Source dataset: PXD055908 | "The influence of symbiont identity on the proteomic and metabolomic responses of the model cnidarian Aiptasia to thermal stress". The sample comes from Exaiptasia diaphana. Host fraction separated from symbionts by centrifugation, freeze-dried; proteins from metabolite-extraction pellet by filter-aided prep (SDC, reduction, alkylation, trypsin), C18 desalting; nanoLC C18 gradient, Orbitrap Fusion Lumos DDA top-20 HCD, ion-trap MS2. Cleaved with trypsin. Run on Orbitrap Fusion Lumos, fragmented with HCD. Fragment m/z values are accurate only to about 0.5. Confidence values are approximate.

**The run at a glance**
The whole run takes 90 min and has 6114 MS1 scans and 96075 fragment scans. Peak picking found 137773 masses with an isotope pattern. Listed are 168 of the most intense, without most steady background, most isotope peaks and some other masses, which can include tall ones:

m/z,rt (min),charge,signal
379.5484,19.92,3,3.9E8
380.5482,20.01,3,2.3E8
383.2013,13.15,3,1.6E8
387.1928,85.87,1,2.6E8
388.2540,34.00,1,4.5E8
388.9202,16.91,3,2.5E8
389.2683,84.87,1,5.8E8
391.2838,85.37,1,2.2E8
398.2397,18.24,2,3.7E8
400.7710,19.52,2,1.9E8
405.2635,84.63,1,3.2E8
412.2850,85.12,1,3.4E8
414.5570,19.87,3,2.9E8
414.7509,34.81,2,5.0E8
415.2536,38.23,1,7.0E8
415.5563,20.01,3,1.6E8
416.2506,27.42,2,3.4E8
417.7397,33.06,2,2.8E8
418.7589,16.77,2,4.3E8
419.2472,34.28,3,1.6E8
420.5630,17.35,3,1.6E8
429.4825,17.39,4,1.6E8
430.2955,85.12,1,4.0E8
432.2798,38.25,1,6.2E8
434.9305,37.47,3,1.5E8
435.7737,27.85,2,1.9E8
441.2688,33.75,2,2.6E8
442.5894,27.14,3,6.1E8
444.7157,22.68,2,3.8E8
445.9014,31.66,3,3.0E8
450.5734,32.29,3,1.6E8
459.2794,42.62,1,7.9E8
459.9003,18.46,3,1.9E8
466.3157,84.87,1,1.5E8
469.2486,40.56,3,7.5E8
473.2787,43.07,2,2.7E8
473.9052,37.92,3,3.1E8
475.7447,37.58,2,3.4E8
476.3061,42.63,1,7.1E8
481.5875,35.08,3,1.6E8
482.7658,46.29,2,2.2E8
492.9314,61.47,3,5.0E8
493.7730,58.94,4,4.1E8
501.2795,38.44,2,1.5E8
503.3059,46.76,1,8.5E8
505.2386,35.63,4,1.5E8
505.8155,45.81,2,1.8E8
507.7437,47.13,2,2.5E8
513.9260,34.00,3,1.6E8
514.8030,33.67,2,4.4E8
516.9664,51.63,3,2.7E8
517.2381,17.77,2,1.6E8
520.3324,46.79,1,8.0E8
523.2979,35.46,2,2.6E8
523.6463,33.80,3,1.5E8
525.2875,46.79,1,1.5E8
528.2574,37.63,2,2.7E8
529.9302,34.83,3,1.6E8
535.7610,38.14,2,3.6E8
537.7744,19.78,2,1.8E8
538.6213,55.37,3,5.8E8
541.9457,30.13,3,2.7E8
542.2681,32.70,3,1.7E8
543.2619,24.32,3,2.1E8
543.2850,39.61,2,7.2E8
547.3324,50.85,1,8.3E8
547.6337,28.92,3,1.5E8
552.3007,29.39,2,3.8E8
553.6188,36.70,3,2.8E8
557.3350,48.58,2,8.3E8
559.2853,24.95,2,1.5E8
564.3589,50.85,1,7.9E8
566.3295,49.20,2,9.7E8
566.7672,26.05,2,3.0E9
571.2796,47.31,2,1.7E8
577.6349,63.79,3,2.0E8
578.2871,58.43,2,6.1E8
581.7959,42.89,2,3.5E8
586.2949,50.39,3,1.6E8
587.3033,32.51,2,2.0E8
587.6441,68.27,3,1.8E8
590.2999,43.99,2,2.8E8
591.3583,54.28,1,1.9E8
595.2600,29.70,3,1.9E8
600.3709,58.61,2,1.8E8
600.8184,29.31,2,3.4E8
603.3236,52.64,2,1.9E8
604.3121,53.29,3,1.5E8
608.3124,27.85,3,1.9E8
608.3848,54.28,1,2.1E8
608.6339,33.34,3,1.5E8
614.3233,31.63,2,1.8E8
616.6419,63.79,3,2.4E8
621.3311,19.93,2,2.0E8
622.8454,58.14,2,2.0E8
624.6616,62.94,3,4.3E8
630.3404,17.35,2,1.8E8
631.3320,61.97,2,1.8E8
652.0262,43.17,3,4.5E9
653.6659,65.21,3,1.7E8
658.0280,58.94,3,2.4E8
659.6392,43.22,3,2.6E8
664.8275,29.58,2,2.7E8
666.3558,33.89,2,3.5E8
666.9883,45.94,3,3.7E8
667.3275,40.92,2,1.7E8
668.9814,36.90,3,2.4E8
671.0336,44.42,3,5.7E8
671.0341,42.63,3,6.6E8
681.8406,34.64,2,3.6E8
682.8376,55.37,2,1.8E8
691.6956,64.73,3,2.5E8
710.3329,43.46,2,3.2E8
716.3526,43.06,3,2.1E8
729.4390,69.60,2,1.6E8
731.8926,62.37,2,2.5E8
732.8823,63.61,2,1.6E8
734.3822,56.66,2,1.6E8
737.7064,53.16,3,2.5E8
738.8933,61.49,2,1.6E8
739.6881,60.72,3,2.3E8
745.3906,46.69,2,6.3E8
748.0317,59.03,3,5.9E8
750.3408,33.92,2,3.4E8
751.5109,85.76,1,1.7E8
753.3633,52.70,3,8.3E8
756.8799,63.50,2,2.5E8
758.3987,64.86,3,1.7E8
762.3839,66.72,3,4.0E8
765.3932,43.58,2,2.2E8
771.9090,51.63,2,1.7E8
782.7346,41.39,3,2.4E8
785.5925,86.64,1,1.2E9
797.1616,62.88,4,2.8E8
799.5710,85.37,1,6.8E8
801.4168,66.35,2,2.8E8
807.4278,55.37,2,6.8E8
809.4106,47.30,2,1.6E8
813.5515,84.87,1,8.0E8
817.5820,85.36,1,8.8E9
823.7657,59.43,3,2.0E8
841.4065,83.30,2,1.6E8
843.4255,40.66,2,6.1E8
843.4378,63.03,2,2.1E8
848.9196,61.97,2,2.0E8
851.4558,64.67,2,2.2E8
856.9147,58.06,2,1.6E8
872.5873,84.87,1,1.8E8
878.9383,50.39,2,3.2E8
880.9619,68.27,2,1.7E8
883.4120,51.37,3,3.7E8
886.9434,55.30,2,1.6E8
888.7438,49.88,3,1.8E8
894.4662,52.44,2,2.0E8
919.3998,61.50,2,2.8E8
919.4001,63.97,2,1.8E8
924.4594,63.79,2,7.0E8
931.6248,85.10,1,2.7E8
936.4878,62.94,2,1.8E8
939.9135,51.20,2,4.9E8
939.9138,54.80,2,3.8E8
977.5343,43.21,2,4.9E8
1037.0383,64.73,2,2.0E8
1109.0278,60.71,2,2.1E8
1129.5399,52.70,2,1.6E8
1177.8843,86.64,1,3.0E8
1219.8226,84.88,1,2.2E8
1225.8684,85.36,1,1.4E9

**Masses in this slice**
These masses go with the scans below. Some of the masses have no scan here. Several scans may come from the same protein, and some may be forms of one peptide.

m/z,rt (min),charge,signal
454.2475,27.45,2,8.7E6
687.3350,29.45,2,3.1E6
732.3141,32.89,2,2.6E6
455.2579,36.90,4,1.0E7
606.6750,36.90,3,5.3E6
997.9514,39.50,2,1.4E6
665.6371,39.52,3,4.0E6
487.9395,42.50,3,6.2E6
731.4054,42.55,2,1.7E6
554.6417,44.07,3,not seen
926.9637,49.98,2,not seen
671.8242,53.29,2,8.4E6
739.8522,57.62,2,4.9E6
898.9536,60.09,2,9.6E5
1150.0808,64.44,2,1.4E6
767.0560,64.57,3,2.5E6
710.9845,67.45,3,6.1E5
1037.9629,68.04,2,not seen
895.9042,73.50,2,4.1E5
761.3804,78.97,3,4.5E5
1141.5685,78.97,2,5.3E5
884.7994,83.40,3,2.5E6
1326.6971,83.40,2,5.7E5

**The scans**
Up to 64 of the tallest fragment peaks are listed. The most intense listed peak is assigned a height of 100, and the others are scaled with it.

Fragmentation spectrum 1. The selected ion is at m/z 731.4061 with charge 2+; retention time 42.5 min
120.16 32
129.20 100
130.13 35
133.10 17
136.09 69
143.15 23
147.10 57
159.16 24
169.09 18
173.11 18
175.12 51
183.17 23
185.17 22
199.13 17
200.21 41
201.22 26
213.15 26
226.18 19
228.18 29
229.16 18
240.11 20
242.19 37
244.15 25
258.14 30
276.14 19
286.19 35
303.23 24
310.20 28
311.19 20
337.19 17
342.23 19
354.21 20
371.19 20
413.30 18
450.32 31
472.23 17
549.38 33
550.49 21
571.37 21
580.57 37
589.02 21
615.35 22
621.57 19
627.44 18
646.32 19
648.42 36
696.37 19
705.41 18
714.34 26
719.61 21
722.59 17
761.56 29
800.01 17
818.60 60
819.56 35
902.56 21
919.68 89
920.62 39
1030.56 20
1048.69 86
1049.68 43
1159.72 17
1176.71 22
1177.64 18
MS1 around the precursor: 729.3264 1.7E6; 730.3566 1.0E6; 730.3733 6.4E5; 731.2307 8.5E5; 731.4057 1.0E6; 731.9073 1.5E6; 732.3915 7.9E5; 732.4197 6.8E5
Labelled peaks: 919.68 (y8), 1048.69 (y9), 818.60 (y7), 175.12 (y1), 1049.68 (y9 isotope), 920.62 (y8 isotope), 648.42 (y5), 819.56 (y7 isotope), 286.19 (b3), 549.38 (y4), 120.16 (imm F), 450.32 (y3), 258.14 (a3), 761.56 (y6), 303.23 (y2), 1176.71 (y10), 902.56 (y8-NH3), 589.02 (y10++), 173.11 (b2), 1177.64 (y10 isotope), 1159.72 (b11 or y10-NH3), 722.59 (precursor-H2O++)
Plausible peptides:
  GDLQETGLVVFKR	99%

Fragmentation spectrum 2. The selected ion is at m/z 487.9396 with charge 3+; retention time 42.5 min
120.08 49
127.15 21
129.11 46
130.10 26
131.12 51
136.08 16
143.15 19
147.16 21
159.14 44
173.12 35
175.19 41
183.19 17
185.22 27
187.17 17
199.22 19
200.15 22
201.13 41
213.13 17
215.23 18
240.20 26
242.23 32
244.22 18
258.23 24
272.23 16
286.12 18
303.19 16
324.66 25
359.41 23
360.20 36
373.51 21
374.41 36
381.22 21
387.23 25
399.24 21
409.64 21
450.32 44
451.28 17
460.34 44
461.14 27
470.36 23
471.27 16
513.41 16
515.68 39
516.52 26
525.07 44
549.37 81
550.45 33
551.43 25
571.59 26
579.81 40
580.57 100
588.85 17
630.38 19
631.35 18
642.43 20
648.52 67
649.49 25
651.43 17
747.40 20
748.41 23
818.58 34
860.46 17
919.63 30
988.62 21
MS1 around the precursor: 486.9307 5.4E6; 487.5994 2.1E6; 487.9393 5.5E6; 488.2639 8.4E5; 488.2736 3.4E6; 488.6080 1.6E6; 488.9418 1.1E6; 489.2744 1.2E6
Same neutral mass as scan 1, in a different charge state and at about the same time. The peaks in common include that scan's y1, y2, y3, y4, y5, y7, y8 and y10++.
Labelled peaks: 580.57 (b11++), 549.37 (y4), 648.52 (y5), 120.08 (imm F), 460.34 (y8++), 525.07 (y9++), 450.32 (y3), 175.19 (y1), 173.12 (b2), 818.58 (y7), 550.45 (y4 isotope), 919.63 (y8), 571.59 (b11-H2O++), 649.49 (y5 isotope), 258.23 (a3), 381.22 (y6++), 286.12 (b3), 588.85 (y10++), 451.28 (y3 isotope), 303.19 (y2)
Plausible peptides:
  GDLQETGLVVFKR	99%

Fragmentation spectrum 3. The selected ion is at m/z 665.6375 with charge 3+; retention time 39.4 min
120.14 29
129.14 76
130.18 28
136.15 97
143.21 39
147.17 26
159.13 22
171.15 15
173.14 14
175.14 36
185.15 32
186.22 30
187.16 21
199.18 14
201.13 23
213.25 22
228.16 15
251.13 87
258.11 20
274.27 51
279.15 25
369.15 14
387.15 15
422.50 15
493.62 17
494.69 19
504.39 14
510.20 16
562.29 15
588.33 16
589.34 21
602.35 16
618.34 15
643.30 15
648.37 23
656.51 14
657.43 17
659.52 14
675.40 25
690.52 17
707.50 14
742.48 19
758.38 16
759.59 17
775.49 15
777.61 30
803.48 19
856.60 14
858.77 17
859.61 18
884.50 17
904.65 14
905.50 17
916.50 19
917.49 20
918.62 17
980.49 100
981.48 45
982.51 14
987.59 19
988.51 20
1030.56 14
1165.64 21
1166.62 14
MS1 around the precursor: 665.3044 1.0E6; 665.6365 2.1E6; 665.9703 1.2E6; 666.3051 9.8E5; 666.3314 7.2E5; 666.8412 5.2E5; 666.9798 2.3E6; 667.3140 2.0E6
Labelled peaks: 980.49 (y8), 136.15 (imm Y), 251.13 (a2), 274.27 (y2), 981.48 (y8 isotope), 175.14 (y1), 777.61 (y14++), 279.15 (b2), 1165.64 (y10), 690.52 (y12++), 1166.62 (y10 isotope), 504.39 (y4)
Plausible peptides:
  DYYSSTLGKPTYDDDVR	85%

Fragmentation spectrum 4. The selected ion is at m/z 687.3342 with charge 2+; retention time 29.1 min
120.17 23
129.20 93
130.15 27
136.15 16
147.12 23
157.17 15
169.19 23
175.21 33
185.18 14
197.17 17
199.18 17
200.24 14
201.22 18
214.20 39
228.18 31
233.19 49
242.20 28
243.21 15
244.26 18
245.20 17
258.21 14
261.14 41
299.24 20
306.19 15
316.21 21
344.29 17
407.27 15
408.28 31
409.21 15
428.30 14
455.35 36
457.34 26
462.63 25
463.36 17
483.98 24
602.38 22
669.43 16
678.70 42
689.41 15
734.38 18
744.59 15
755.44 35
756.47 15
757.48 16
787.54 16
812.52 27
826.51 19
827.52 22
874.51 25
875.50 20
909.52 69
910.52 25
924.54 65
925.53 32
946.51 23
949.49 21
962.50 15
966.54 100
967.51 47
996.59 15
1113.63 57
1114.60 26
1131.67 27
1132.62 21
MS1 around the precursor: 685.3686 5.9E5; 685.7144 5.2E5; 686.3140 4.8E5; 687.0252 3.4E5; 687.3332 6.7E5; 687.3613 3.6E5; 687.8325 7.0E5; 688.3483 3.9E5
Labelled peaks: 966.54 (y10), 909.52 (y9), 1113.63 (y11), 233.19 (a2), 967.51 (y10 isotope), 678.70 (precursor-H2O++), 261.14 (b2), 455.35 (y9++), 755.44 (y7), 175.21 (y1), 228.18 (y2-H2O), 408.28 (b3), 812.52 (y8), 457.34 (y4), 1114.60 (y11 isotope), 910.52 (y9 isotope), 483.98 (y10++), 949.49 (y10-NH3), 157.17 (y1-H2O), 996.59 (b10-H2O), 756.47 (y7 isotope)
Plausible peptides:
  M(ox)LFGPGPSNPNAR	99%

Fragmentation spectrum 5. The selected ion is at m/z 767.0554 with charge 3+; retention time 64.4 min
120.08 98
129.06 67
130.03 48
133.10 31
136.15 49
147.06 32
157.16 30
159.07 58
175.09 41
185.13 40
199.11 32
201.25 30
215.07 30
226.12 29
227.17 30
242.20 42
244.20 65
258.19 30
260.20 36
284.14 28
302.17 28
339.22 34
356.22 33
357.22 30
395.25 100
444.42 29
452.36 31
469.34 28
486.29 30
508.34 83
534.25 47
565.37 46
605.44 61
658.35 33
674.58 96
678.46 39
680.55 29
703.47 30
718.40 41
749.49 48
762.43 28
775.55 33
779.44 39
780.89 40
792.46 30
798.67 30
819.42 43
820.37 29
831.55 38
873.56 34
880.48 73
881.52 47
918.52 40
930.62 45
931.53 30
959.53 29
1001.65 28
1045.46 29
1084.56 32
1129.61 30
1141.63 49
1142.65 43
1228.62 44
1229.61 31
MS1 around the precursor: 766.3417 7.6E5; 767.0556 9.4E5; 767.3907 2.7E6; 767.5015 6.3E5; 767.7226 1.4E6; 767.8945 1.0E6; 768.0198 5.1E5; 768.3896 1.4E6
Labelled peaks: 120.08 (imm F), 880.48 (y7), 1141.63 (y10), 881.52 (y7 isotope), 565.37 (y4), 1228.62 (y11), 1142.65 (y10 isotope), 175.09 (y1), 678.46 (y5), 779.44 (y6), 356.22 (b3), 1084.56 (y9), 1229.61 (y11 isotope), 215.07 (a2), 157.16 (y1-H2O), 226.12 (b2-NH3), 469.34 (b4), 762.43 (y6-NH3)
Plausible peptides:
  QNLILTSATESGGFTTIEFNR	99%

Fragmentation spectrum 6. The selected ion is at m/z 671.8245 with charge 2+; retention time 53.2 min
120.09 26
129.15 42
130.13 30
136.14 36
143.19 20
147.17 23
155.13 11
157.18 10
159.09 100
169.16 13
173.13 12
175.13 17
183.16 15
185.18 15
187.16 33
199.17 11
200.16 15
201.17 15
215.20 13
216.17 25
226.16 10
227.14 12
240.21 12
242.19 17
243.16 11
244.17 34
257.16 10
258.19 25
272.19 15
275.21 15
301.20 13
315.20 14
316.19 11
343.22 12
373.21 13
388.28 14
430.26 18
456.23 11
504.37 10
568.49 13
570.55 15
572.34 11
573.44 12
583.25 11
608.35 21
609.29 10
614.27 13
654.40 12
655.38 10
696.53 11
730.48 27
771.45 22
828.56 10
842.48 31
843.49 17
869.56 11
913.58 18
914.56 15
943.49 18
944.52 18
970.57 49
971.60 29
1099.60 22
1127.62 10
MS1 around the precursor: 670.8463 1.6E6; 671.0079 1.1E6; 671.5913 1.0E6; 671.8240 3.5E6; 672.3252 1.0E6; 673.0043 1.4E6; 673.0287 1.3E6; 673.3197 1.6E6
Labelled peaks: 970.57 (y9), 129.15 (y1-H2O), 136.14 (imm Y), 187.16 (b2), 842.48 (y7), 971.60 (y9 isotope), 258.19 (y2-NH3), 147.17 (y1), 771.45 (y6), 608.35 (y5), 913.58 (y8), 430.26 (b4), 843.49 (y7 isotope), 275.21 (y2), 388.28 (y3), 169.16 (b2-H2O), 373.21 (b3), 572.34 (b6), 609.29 (y5 isotope), 257.16 (y2-H2O)
Plausible peptides:
  DAWGAAYGYIQK	99%

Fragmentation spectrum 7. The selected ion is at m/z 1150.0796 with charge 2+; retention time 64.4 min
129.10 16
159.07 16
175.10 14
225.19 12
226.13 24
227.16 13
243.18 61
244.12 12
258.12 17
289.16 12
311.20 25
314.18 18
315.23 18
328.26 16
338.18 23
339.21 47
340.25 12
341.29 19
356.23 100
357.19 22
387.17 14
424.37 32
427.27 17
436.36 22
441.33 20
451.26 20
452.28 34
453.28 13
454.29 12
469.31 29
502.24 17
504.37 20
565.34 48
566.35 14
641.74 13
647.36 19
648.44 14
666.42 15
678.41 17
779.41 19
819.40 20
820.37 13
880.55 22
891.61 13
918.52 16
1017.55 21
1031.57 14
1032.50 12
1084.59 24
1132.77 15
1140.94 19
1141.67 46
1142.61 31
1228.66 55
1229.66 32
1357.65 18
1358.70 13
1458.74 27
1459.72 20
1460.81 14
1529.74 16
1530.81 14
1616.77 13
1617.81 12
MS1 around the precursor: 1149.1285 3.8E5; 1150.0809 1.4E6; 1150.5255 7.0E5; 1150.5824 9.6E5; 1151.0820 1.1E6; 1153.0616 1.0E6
The same neutral mass as scan 5, in a different charge state and at about the same time. Recurring here: that scan's y1, y4, y5, y6, y7, y9, y10 and y11.
Labelled peaks: 356.23 (b3), 243.18 (b2), 1228.66 (y11), 565.34 (y4), 339.21 (b3-NH3), 1141.67 (y10), 452.28 (b4-NH3), 1229.66 (y11 isotope), 1142.61 (y10 isotope), 469.31 (b4), 1458.74 (y13), 1084.59 (y9), 226.13 (b2-NH3), 338.18 (b3-H2O), 880.55 (y7), 436.36 (y3), 357.19 (b3 isotope), 1459.72 (y13 isotope), 451.26 (b4-H2O), 441.33 (a4), 1140.94 (precursor-H2O++), 779.41 (y6), 1357.65 (y12), 678.41 (y5), 1529.74 (y14), 328.26 (a3), 666.42 (b6-NH3), 566.35 (y4 isotope), 1530.81 (y14 isotope), 175.10 (y1), 1358.70 (y12 isotope), 1616.77 (y15), 453.28 (b4-NH3 isotope), 225.19 (b2-H2O), 1617.81 (y15 isotope), 289.16 (y2)
Plausible peptides:
  QNLILTSATESGGFTTIEFNR	99%

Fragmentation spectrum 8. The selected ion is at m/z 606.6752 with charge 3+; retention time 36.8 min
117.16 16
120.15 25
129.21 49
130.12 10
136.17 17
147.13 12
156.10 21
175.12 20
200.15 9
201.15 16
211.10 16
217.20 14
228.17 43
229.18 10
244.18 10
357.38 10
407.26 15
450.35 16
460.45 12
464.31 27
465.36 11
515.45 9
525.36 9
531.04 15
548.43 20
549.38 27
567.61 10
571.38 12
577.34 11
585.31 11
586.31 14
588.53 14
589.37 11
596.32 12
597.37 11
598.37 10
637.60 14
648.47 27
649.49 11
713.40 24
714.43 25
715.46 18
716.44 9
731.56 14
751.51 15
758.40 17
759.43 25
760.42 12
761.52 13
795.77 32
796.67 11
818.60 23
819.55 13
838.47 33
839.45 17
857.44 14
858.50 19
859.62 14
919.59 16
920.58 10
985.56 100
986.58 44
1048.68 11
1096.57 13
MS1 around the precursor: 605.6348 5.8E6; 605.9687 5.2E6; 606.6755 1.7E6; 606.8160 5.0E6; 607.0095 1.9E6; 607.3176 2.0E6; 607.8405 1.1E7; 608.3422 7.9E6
Compared with scan 1, the neutral mass is about 356.21 Da heavier. The peaks in common include scan 1's y1, y3, y4, y5, y6, y7, y8 and y9.
Labelled peaks: 795.77 (y14++), 549.38 (y4), 648.47 (y5), 120.15 (imm F), 818.60 (y7), 175.12 (y1), 758.40 (b14++), 211.10 (b2-H2O), 450.35 (y3), 919.59 (y8), 201.15 (a2), 731.56 (y13++), 761.52 (y6), 819.55 (y7 isotope), 460.45 (y8++), 1048.68 (y9), 649.49 (y5 isotope), 920.58 (y8 isotope), 357.38 (b3)
Plausible peptides:
  VEKGDLQETGLVVFKR	99%

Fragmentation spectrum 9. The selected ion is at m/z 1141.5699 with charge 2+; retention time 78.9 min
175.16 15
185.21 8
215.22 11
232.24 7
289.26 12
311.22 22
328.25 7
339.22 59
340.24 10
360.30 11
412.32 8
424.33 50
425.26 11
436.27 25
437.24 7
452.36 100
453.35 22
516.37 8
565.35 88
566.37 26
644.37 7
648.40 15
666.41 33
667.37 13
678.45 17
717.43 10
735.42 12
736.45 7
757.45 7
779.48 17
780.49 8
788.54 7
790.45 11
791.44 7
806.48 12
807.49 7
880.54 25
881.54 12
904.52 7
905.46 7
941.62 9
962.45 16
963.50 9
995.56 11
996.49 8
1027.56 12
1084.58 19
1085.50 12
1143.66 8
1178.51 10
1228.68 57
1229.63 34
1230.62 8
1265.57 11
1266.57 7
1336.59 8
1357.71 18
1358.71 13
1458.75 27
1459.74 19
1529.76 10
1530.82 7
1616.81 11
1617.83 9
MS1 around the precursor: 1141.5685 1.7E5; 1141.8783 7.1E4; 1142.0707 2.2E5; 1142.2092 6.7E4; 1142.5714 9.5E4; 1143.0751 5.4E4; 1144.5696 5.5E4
Compared with scan 5, this peptide measures about 17.02 Da lighter. Shared peaks include scan 5's y1, y5, y6, y7, y9 and y11. Moved by the same mass: that scan's b3 to 339.22, b4 to 452.36.
Labelled peaks: 452.36 (b4), 565.35 (y4 or b5), 339.22 (b3), 1228.68 (y11), 424.33 (a4), 1229.63 (y11 isotope), 666.41 (b6), 1458.75 (y13), 880.54 (y7), 436.27 (y3), 311.22 (a3), 453.35 (b4 isotope), 1084.58 (y9), 1459.74 (y13 isotope), 1357.71 (y12), 678.45 (y5), 779.48 (y6), 175.16 (y1), 648.40 (b6-H2O), 1358.71 (y12 isotope), 667.37 (b6 isotope), 1085.50 (y9 isotope), 806.48 (b8-H2O), 881.54 (y7 isotope), 1027.56 (y8), 735.42 (b7-H2O), 289.26 (y2), 1616.81 (y15), 1529.76 (y14), 1617.83 (y15 isotope), 780.49 (y6 isotope), 1530.82 (y14 isotope), 437.24 (y3 isotope)
Plausible peptides:
  (pyro)-QNLILTSATESGGFTTIEFNR	99%

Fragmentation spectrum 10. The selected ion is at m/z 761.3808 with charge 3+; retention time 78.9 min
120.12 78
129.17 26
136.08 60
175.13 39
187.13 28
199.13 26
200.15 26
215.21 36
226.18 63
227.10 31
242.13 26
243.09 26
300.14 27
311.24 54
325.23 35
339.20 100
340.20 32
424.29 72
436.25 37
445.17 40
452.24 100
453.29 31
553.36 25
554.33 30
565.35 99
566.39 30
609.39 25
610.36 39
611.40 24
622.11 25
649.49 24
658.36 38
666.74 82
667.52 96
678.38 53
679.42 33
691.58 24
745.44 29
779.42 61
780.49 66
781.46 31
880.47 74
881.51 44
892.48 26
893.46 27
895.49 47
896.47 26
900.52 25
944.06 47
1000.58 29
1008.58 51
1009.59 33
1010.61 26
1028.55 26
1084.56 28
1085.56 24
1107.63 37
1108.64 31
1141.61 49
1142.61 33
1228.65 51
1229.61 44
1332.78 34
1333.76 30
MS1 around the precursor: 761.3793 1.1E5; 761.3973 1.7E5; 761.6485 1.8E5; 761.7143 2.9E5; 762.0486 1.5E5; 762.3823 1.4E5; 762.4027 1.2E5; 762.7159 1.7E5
The same neutral mass as scan 9, in a different charge state and at about the same time. Recurring here: scan 9's b4, y1, y3, y5, y6, y7, y9 and y11.
Labelled peaks: 339.20 (b3), 452.24 (b4), 565.35 (b5 or y4), 120.12 (imm F), 880.47 (y7), 226.18 (b2), 779.42 (y6), 311.24 (a3), 678.38 (y5), 1228.65 (y11), 1141.61 (y10 or b11), 1229.61 (y11 isotope), 881.51 (y7 isotope), 175.13 (y1), 436.25 (y3), 453.29 (b4 isotope), 1084.56 (y9)
Plausible peptides:
  (pyro)-QNLILTSATESGGFTTIEFNR	99%

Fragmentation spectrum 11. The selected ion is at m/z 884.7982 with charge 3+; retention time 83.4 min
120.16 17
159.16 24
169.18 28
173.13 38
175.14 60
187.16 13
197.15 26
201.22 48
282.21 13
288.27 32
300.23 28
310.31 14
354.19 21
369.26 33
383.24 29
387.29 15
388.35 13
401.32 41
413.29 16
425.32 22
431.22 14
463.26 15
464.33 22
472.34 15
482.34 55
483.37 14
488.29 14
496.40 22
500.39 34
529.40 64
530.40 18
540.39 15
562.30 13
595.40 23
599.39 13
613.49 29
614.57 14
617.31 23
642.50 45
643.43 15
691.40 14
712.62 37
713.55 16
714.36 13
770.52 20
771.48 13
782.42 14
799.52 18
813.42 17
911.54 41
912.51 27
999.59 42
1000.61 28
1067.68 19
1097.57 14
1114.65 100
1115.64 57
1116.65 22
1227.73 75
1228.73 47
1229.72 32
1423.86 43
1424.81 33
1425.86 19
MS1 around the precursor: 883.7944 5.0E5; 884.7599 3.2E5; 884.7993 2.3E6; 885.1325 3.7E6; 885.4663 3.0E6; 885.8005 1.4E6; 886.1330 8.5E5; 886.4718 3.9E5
Labelled peaks: 1114.65 (y9), 1227.73 (y10), 529.40 (y4), 175.14 (y1), 1115.64 (y9 isotope), 482.34 (b5-H2O), 201.22 (b2), 1228.73 (y10 isotope), 642.50 (y5), 1423.86 (y12), 999.59 (y8), 401.32 (y3), 173.13 (a2), 712.62 (y12++), 500.39 (b5), 369.26 (b4-H2O), 1424.81 (y12 isotope), 288.27 (y2), 613.49 (b6), 300.23 (b3), 1000.61 (y8 isotope), 159.16 (imm W), 595.40 (b6-H2O), 770.52 (y6), 799.52 (b7), 530.40 (y4 isotope), 472.34 (a5), 387.29 (b4), 643.43 (y5 isotope), 1097.57 (y9-NH3), 483.37 (b5-H2O isotope), 614.57 (b6 isotope), 282.21 (b3-H2O), 771.48 (y6 isotope)
Plausible peptides:
  SLVSLIWGDEEPVLDDNQIQLIR	99%

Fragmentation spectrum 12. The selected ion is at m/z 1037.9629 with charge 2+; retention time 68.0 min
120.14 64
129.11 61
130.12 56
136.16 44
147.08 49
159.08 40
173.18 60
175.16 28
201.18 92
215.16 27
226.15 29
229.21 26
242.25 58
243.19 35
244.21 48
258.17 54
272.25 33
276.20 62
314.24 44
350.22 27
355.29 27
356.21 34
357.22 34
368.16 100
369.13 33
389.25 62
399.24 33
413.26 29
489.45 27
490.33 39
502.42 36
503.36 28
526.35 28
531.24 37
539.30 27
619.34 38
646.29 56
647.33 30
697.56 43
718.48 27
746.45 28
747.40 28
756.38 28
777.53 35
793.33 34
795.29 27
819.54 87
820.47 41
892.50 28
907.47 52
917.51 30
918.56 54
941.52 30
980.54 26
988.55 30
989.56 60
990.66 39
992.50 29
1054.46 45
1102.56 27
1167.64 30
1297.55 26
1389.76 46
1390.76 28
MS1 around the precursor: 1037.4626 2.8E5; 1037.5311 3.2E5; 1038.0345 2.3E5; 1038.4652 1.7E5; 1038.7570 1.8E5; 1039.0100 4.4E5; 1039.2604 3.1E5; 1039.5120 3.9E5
Labelled peaks: 368.16 (b3), 120.14 (imm F), 276.20 (y2), 389.25 (y3), 129.11 (y1-H2O), 646.29 (b5), 907.47 (b7), 147.08 (y1), 1054.46 (b8), 136.16 (imm Y), 531.24 (b4), 502.42 (y4), 777.53 (y6), 793.33 (b6), 369.13 (b3 isotope), 647.33 (b5 isotope), 1167.64 (y9), 892.50 (y7), 350.22 (b3-H2O), 1297.55 (b10)
Plausible peptides:
  DDHYDFNFQDFQILEK with an M+1 precursor	99%

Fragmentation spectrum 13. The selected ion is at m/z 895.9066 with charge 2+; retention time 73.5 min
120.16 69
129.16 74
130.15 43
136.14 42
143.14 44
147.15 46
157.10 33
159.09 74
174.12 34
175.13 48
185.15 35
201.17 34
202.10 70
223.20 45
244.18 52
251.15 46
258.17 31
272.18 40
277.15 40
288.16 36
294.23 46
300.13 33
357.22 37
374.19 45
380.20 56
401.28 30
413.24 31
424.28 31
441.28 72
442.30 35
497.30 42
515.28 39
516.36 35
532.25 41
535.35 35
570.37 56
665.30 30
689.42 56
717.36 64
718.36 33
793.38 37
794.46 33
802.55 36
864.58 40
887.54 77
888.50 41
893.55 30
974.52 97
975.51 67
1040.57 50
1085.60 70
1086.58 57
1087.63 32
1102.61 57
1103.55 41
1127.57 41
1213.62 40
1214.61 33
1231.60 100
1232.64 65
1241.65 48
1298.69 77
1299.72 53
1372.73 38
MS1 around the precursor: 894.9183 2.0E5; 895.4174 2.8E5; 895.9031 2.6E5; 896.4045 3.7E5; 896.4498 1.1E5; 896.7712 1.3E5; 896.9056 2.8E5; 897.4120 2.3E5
Labelled peaks: 1231.60 (y10), 974.52 (y8), 887.54 (y7), 159.09 (imm W), 129.16 (y1-H2O), 441.28 (y3), 202.10 (b2), 120.16 (imm F), 975.51 (y8 isotope), 1232.64 (y10 isotope), 717.36 (y5), 1102.61 (y9), 689.42 (b6), 570.37 (y4), 294.23 (y2), 147.15 (y1), 374.19 (b4), 1103.55 (y9 isotope), 888.50 (y7 isotope), 174.12 (a2), 300.13 (b3-NH3), 718.36 (y5 isotope)
Plausible peptides:
  NSDGWEQSGLFEFFK	99%

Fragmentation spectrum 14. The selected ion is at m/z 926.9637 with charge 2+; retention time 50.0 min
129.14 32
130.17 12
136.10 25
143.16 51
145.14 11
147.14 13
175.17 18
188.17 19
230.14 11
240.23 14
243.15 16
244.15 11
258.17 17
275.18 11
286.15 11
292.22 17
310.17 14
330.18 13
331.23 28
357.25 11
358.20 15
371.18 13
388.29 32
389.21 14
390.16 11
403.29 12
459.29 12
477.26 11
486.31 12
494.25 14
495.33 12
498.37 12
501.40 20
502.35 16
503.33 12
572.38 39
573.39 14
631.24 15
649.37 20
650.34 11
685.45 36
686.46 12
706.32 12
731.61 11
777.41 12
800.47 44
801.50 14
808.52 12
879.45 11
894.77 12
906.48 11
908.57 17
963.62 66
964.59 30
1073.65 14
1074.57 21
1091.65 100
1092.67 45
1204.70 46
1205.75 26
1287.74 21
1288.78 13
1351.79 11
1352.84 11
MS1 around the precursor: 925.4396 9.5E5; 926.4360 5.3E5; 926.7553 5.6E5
Labelled peaks: 1091.65 (y10), 963.62 (y9), 1204.70 (y11), 1092.67 (y10 isotope), 800.47 (y8), 572.38 (y6), 685.45 (y7), 388.29 (y4), 964.59 (y9 isotope), 331.23 (y3), 1205.75 (y11 isotope), 136.10 (imm Y), 1074.57 (y10-NH3), 501.40 (y5), 649.37 (b7), 175.17 (y1), 631.24 (b7-H2O), 801.50 (y8 isotope), 573.39 (y6 isotope), 1073.65 (y10-H2O), 686.46 (y7 isotope), 145.14 (a2), 1351.79 (y12), 650.34 (b7 isotope), 1352.84 (y12 isotope)
Plausible peptides:
  TASGGQM(ox)IQYDIALGGVR	99%

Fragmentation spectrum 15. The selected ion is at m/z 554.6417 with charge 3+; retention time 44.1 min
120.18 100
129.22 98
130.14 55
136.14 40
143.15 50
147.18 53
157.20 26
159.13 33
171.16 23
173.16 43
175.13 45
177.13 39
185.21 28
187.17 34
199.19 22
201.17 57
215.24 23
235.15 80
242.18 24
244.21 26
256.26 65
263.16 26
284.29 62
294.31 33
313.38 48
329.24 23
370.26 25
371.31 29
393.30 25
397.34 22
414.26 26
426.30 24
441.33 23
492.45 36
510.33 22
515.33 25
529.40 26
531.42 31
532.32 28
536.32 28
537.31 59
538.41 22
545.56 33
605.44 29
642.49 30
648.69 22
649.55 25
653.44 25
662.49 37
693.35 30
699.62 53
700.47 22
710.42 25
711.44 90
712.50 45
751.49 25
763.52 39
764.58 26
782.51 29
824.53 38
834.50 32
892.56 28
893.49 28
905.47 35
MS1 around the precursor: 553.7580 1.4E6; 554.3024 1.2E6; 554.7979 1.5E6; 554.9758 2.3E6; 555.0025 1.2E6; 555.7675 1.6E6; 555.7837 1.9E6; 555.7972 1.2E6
Compared with scan 8, this peptide measures about 156.10 Da lighter. Shifted by that mass: that scan's y3 to 294.31 (y2 here), y4 to 393.30 (y3 here), y5 to 492.45 (y4 here), y6 to 605.44 (y5 here), y7 to 662.49 (y6 here).
Labelled peaks: 120.18 (imm F), 129.22 (y1-H2O), 201.17 (a2), 147.18 (y1), 763.52 (y7), 662.49 (y6), 492.45 (y4), 294.31 (y2), 642.49 (b6), 605.44 (y5), 892.56 (y8), 529.40 (b5 or b10++), 414.26 (b4), 653.44 (y12++), 393.30 (y3), 329.24 (a3), 441.33 (b8-H2O++), 397.34 (b4-NH3)
Plausible peptides:
  VEKGDLQETGLVVFK	99%

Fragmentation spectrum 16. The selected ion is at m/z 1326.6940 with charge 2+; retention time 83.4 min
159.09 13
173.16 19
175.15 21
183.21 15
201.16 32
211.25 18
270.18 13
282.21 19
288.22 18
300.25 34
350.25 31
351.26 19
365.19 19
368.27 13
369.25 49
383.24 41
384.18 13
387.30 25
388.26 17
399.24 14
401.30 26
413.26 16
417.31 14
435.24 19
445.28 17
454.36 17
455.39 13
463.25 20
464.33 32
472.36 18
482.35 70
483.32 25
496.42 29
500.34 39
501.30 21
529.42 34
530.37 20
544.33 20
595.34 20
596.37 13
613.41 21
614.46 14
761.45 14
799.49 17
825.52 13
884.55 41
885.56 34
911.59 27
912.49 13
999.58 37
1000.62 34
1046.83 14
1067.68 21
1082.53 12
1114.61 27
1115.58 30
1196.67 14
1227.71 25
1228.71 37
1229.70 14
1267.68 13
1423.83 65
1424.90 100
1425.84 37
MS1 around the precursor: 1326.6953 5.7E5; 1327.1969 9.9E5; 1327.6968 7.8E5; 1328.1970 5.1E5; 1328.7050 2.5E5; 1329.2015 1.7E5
Same neutral mass as scan 11, in a different charge state and at about the same time. Recurring here: scan 11's y1, y2, y3, y4, y8, y9, y10 and y12.
Labelled peaks: 482.35 (b5-H2O), 1423.83 (y12), 369.25 (b4-H2O), 383.24 (y3-H2O), 884.55 (y7), 500.34 (b5), 999.58 (y8), 300.25 (b3), 529.42 (y4), 201.16 (b2), 1114.61 (y9), 401.30 (y3), 387.30 (b4), 1227.71 (y10), 483.32 (b5-H2O isotope), 175.15 (y1), 613.41 (b6), 595.34 (b6-H2O), 173.16 (a2), 282.21 (b3-H2O), 288.22 (y2), 472.36 (a5), 799.49 (b7), 183.21 (b2-H2O), 270.18 (y2-H2O), 384.18 (y3-H2O isotope), 159.09 (imm W), 1082.53 (b10-H2O)
Plausible peptides:
  SLVSLIWGDEEPVLDDNQIQLIR	99%

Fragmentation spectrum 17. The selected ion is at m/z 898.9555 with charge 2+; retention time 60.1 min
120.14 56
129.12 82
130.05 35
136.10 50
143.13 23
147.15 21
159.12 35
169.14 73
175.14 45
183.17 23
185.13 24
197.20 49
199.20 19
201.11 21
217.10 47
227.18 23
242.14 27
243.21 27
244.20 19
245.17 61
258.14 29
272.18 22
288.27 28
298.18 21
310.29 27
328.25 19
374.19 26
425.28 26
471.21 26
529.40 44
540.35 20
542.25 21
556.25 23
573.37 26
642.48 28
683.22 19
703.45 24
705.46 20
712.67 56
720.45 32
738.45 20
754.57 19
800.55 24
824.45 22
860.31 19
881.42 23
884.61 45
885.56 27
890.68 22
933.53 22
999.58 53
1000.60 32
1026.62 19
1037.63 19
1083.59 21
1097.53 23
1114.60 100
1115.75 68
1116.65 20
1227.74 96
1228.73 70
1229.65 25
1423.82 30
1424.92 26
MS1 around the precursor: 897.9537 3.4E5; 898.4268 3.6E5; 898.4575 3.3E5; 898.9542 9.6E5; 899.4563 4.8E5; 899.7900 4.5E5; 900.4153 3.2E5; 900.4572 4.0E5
Against scan 11, this peptide measures about 855.48 Da lighter. Recurring here: scan 11's y2, y4, y5, y8, y9, y10, y12 and y12++.
Labelled peaks: 1114.60 (y9), 1227.74 (y10), 1228.73 (y10 isotope), 1115.75 (y9 isotope), 245.17 (b2), 712.67 (y12++), 999.58 (y8), 217.10 (a2), 175.14 (y1), 884.61 (y7), 529.40 (y4), 1000.60 (y8 isotope), 1423.82 (y12), 642.48 (y5), 288.27 (y2), 885.56 (y7 isotope), 1424.92 (y12 isotope), 374.19 (b3), 471.21 (b4), 703.45 (y12-H2O++), 227.18 (b2-H2O), 542.25 (a5)
Plausible peptides:
  DEEPVLDDNQIQLIR	99%

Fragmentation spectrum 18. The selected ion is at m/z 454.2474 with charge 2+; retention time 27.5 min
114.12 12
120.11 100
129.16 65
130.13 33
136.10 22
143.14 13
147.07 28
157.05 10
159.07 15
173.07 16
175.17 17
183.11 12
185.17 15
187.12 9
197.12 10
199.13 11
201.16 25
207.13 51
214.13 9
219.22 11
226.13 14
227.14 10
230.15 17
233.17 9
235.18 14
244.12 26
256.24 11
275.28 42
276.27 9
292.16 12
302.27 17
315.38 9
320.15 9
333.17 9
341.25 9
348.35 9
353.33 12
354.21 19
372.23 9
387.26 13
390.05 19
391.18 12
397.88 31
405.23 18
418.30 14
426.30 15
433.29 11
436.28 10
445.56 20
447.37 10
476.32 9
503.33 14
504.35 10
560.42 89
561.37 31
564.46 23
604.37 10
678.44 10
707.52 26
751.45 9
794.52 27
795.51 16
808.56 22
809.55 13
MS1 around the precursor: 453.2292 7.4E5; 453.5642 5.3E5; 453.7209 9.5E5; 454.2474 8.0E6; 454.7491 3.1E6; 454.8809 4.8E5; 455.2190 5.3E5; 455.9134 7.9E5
Labelled peaks: 120.11 (imm F), 560.42 (y5), 129.16 (y1-H2O), 275.28 (y2), 561.37 (y5 isotope), 397.88 (y7++), 147.07 (y1), 794.52 (y7), 707.52 (y6), 201.16 (b2), 445.56 (precursor-H2O++), 405.23 (b4), 173.07 (a2), 795.51 (y7 isotope), 503.33 (y4), 387.26 (b4-H2O), 114.12 (b1), 183.11 (b2-H2O), 348.35 (b3), 320.15 (a3)
Plausible peptides:
  (ac)-ASFGLDKK	99%

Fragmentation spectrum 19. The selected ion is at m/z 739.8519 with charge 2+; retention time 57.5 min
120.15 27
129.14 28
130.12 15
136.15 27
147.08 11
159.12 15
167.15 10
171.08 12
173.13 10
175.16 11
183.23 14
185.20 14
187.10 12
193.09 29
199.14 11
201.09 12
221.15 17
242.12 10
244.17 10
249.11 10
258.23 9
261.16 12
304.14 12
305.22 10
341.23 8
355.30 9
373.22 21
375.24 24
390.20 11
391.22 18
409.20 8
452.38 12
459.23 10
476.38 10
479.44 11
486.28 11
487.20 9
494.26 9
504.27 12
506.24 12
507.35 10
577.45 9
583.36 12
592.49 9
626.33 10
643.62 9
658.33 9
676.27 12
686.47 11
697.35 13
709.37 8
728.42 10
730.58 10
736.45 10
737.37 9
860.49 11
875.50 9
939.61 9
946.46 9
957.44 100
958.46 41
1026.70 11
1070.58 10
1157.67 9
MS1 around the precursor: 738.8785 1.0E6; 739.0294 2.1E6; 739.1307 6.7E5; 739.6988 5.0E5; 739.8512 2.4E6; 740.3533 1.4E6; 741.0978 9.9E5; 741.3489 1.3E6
Labelled peaks: 957.44 (y8), 958.46 (y8 isotope), 193.09 (a2), 129.14 (y1-H2O), 136.15 (imm Y), 120.15 (imm F), 391.22 (b4-H2O), 221.15 (b2), 697.35 (y6), 304.14 (b3-H2O), 583.36 (y5), 504.27 (b5-H2O), 452.38 (y4), 479.44 (y8++), 147.08 (y1), 860.49 (y7), 305.22 (y3), 1070.58 (y9), 1157.67 (y10), 494.26 (a5), 409.20 (b4)
Plausible peptides:
  GYTSLPYNMFTGK	99%

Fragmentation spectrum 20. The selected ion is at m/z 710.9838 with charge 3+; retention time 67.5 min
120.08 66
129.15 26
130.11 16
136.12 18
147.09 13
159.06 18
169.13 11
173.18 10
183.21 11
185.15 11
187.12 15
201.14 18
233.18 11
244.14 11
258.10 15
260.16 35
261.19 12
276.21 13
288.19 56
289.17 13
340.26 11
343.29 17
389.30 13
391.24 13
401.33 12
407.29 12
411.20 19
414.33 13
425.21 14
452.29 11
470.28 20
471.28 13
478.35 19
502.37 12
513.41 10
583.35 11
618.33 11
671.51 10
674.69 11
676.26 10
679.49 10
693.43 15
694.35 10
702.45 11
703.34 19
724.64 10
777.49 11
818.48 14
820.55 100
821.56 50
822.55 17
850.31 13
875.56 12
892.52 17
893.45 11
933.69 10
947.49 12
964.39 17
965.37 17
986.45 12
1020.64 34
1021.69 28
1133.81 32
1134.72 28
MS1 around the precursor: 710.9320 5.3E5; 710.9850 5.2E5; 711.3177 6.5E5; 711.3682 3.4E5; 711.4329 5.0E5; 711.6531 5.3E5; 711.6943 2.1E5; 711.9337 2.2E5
Labelled peaks: 120.08 (imm F), 288.19 (b2), 260.16 (a2), 1020.64 (y8), 129.15 (y1-H2O), 703.34 (b5), 136.12 (imm Y), 892.52 (y7), 964.39 (b7), 425.21 (b3), 276.21 (y2), 389.30 (y3), 147.09 (y1), 850.31 (b6), 502.37 (y4), 875.56 (y7-NH3), 777.49 (y6), 893.45 (y7 isotope), 173.18 (b1)
Plausible peptides:
  (cam)-DDHYDFNFQDFQILEK	70%

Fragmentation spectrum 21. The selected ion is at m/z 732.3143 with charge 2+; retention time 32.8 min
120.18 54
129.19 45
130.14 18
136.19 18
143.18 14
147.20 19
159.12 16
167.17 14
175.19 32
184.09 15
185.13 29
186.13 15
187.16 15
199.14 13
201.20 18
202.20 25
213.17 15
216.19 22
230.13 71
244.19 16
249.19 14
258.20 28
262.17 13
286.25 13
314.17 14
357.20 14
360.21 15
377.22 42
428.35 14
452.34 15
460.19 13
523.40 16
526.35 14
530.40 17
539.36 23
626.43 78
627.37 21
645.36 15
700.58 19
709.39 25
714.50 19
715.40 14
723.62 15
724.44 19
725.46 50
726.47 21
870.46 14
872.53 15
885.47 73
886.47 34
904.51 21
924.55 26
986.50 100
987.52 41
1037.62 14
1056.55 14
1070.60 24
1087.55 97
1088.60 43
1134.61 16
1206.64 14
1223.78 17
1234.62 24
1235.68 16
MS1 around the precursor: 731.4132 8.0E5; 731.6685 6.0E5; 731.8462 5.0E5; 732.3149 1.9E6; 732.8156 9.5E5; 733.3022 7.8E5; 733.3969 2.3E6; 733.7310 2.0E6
Labelled peaks: 986.50 (y8), 1087.55 (y9), 626.43 (y5), 885.47 (y7), 230.13 (b2), 120.18 (imm F), 725.46 (y6), 1088.60 (y9 isotope), 377.22 (b3), 987.52 (y8 isotope), 886.47 (y7 isotope), 175.19 (y1), 202.20 (a2), 1234.62 (y10), 539.36 (y4), 627.37 (y5 isotope), 726.47 (y6 isotope), 136.19 (imm Y), 1235.68 (y10 isotope), 723.62 (precursor-H2O++), 213.17 (b2-NH3), 452.34 (y3), 360.21 (b3-NH3), 460.19 (b4-H2O)
Plausible peptides:
  NDFTTC(cam)VSSNYR	99%

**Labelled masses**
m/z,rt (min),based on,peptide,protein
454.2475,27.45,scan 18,(ac)-ASFGLDKK,Alanine--glyoxylate aminotransferase (A0A913XVM8)
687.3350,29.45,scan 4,M(ox)LFGPGPSNPNAR,Alanine--glyoxylate aminotransferase (A0A913XVM8)
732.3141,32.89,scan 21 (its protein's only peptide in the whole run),NDFTTC(cam)VSSNYR,DOMON domain-containing protein (A0A913WTX4) (rests on one peptide)
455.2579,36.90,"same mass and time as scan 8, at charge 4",VEKGDLQETGLVVFKR,Globin-like protein (A0A2K9UYR9)
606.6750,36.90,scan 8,VEKGDLQETGLVVFKR,Globin-like protein (A0A2K9UYR9)
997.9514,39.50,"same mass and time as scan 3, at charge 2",DYYSSTLGKPTYDDDVR,DOMON domain-containing protein (A0A913XCP0)
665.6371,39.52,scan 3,DYYSSTLGKPTYDDDVR,DOMON domain-containing protein (A0A913XCP0)
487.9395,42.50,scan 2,GDLQETGLVVFKR,Globin-like protein (A0A2K9UYR9)
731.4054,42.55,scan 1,GDLQETGLVVFKR,Globin-like protein (A0A2K9UYR9)
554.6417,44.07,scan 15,VEKGDLQETGLVVFK,Globin-like protein (A0A2K9UYR9)
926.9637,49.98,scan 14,TASGGQM(ox)IQYDIALGGVR,DOMON domain-containing protein (A0A913XCP0)
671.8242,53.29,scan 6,DAWGAAYGYIQK,Globin-like protein (A0A2K9UYR9)
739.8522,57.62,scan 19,GYTSLPYNMFTGK,DOMON domain-containing protein (A0A913XCP0)
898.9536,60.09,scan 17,DEEPVLDDNQIQLIR,Globin-like protein (A0A2K9UYR9)
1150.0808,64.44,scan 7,QNLILTSATESGGFTTIEFNR,DOMON domain-containing protein (A0A913XCP0)
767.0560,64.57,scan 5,QNLILTSATESGGFTTIEFNR,DOMON domain-containing protein (A0A913XCP0)
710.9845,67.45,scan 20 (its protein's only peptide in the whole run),(cam)-DDHYDFNFQDFQILEK (uncertain),"DOMON domain-containing protein (A0A913WTX4), if the peptide is right (rests on one peptide)"
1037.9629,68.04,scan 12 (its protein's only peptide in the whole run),DDHYDFNFQDFQILEK with an M+1 precursor,DOMON domain-containing protein (A0A913WTX4) (rests on one peptide)
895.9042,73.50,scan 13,NSDGWEQSGLFEFFK,Calcium homeostasis endoplasmic reticulum protein-like (A0A913WXP4)
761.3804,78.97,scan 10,(pyro)-QNLILTSATESGGFTTIEFNR,DOMON domain-containing protein (A0A913XCP0)
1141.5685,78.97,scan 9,(pyro)-QNLILTSATESGGFTTIEFNR,DOMON domain-containing protein (A0A913XCP0)
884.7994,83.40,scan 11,SLVSLIWGDEEPVLDDNQIQLIR,Globin-like protein (A0A2K9UYR9)
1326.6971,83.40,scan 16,SLVSLIWGDEEPVLDDNQIQLIR,Globin-like protein (A0A2K9UYR9)

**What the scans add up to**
- Scans 1, 2, 6, 8, 11, 15, 16 and 17: 6 peptides of Globin-like protein (E.pallida_tadh6000210_1, A0A2K9UYR9). These scans cover residues 11-33, 39-54 and 147-158 of its 165 residues.
- Scans 3, 5, 7, 9, 10, 14 and 19: 4 peptides of DOMON domain-containing protein (A0A913XCP0). These scans cover residues 67-84, 93-130 and 173-185 of its 226 residues.
- Scans 4 and 18: 2 peptides of Alanine--glyoxylate aminotransferase (A0A913XVM8). These scans cover residues 2-9 and 28-40 of its 400 residues.
- Scans 12 and 21: 2 peptides of DOMON domain-containing protein (A0A913WTX4). These scans cover residues 423-438 and 484-495 of its 618 residues. Scan 20 may belong here too.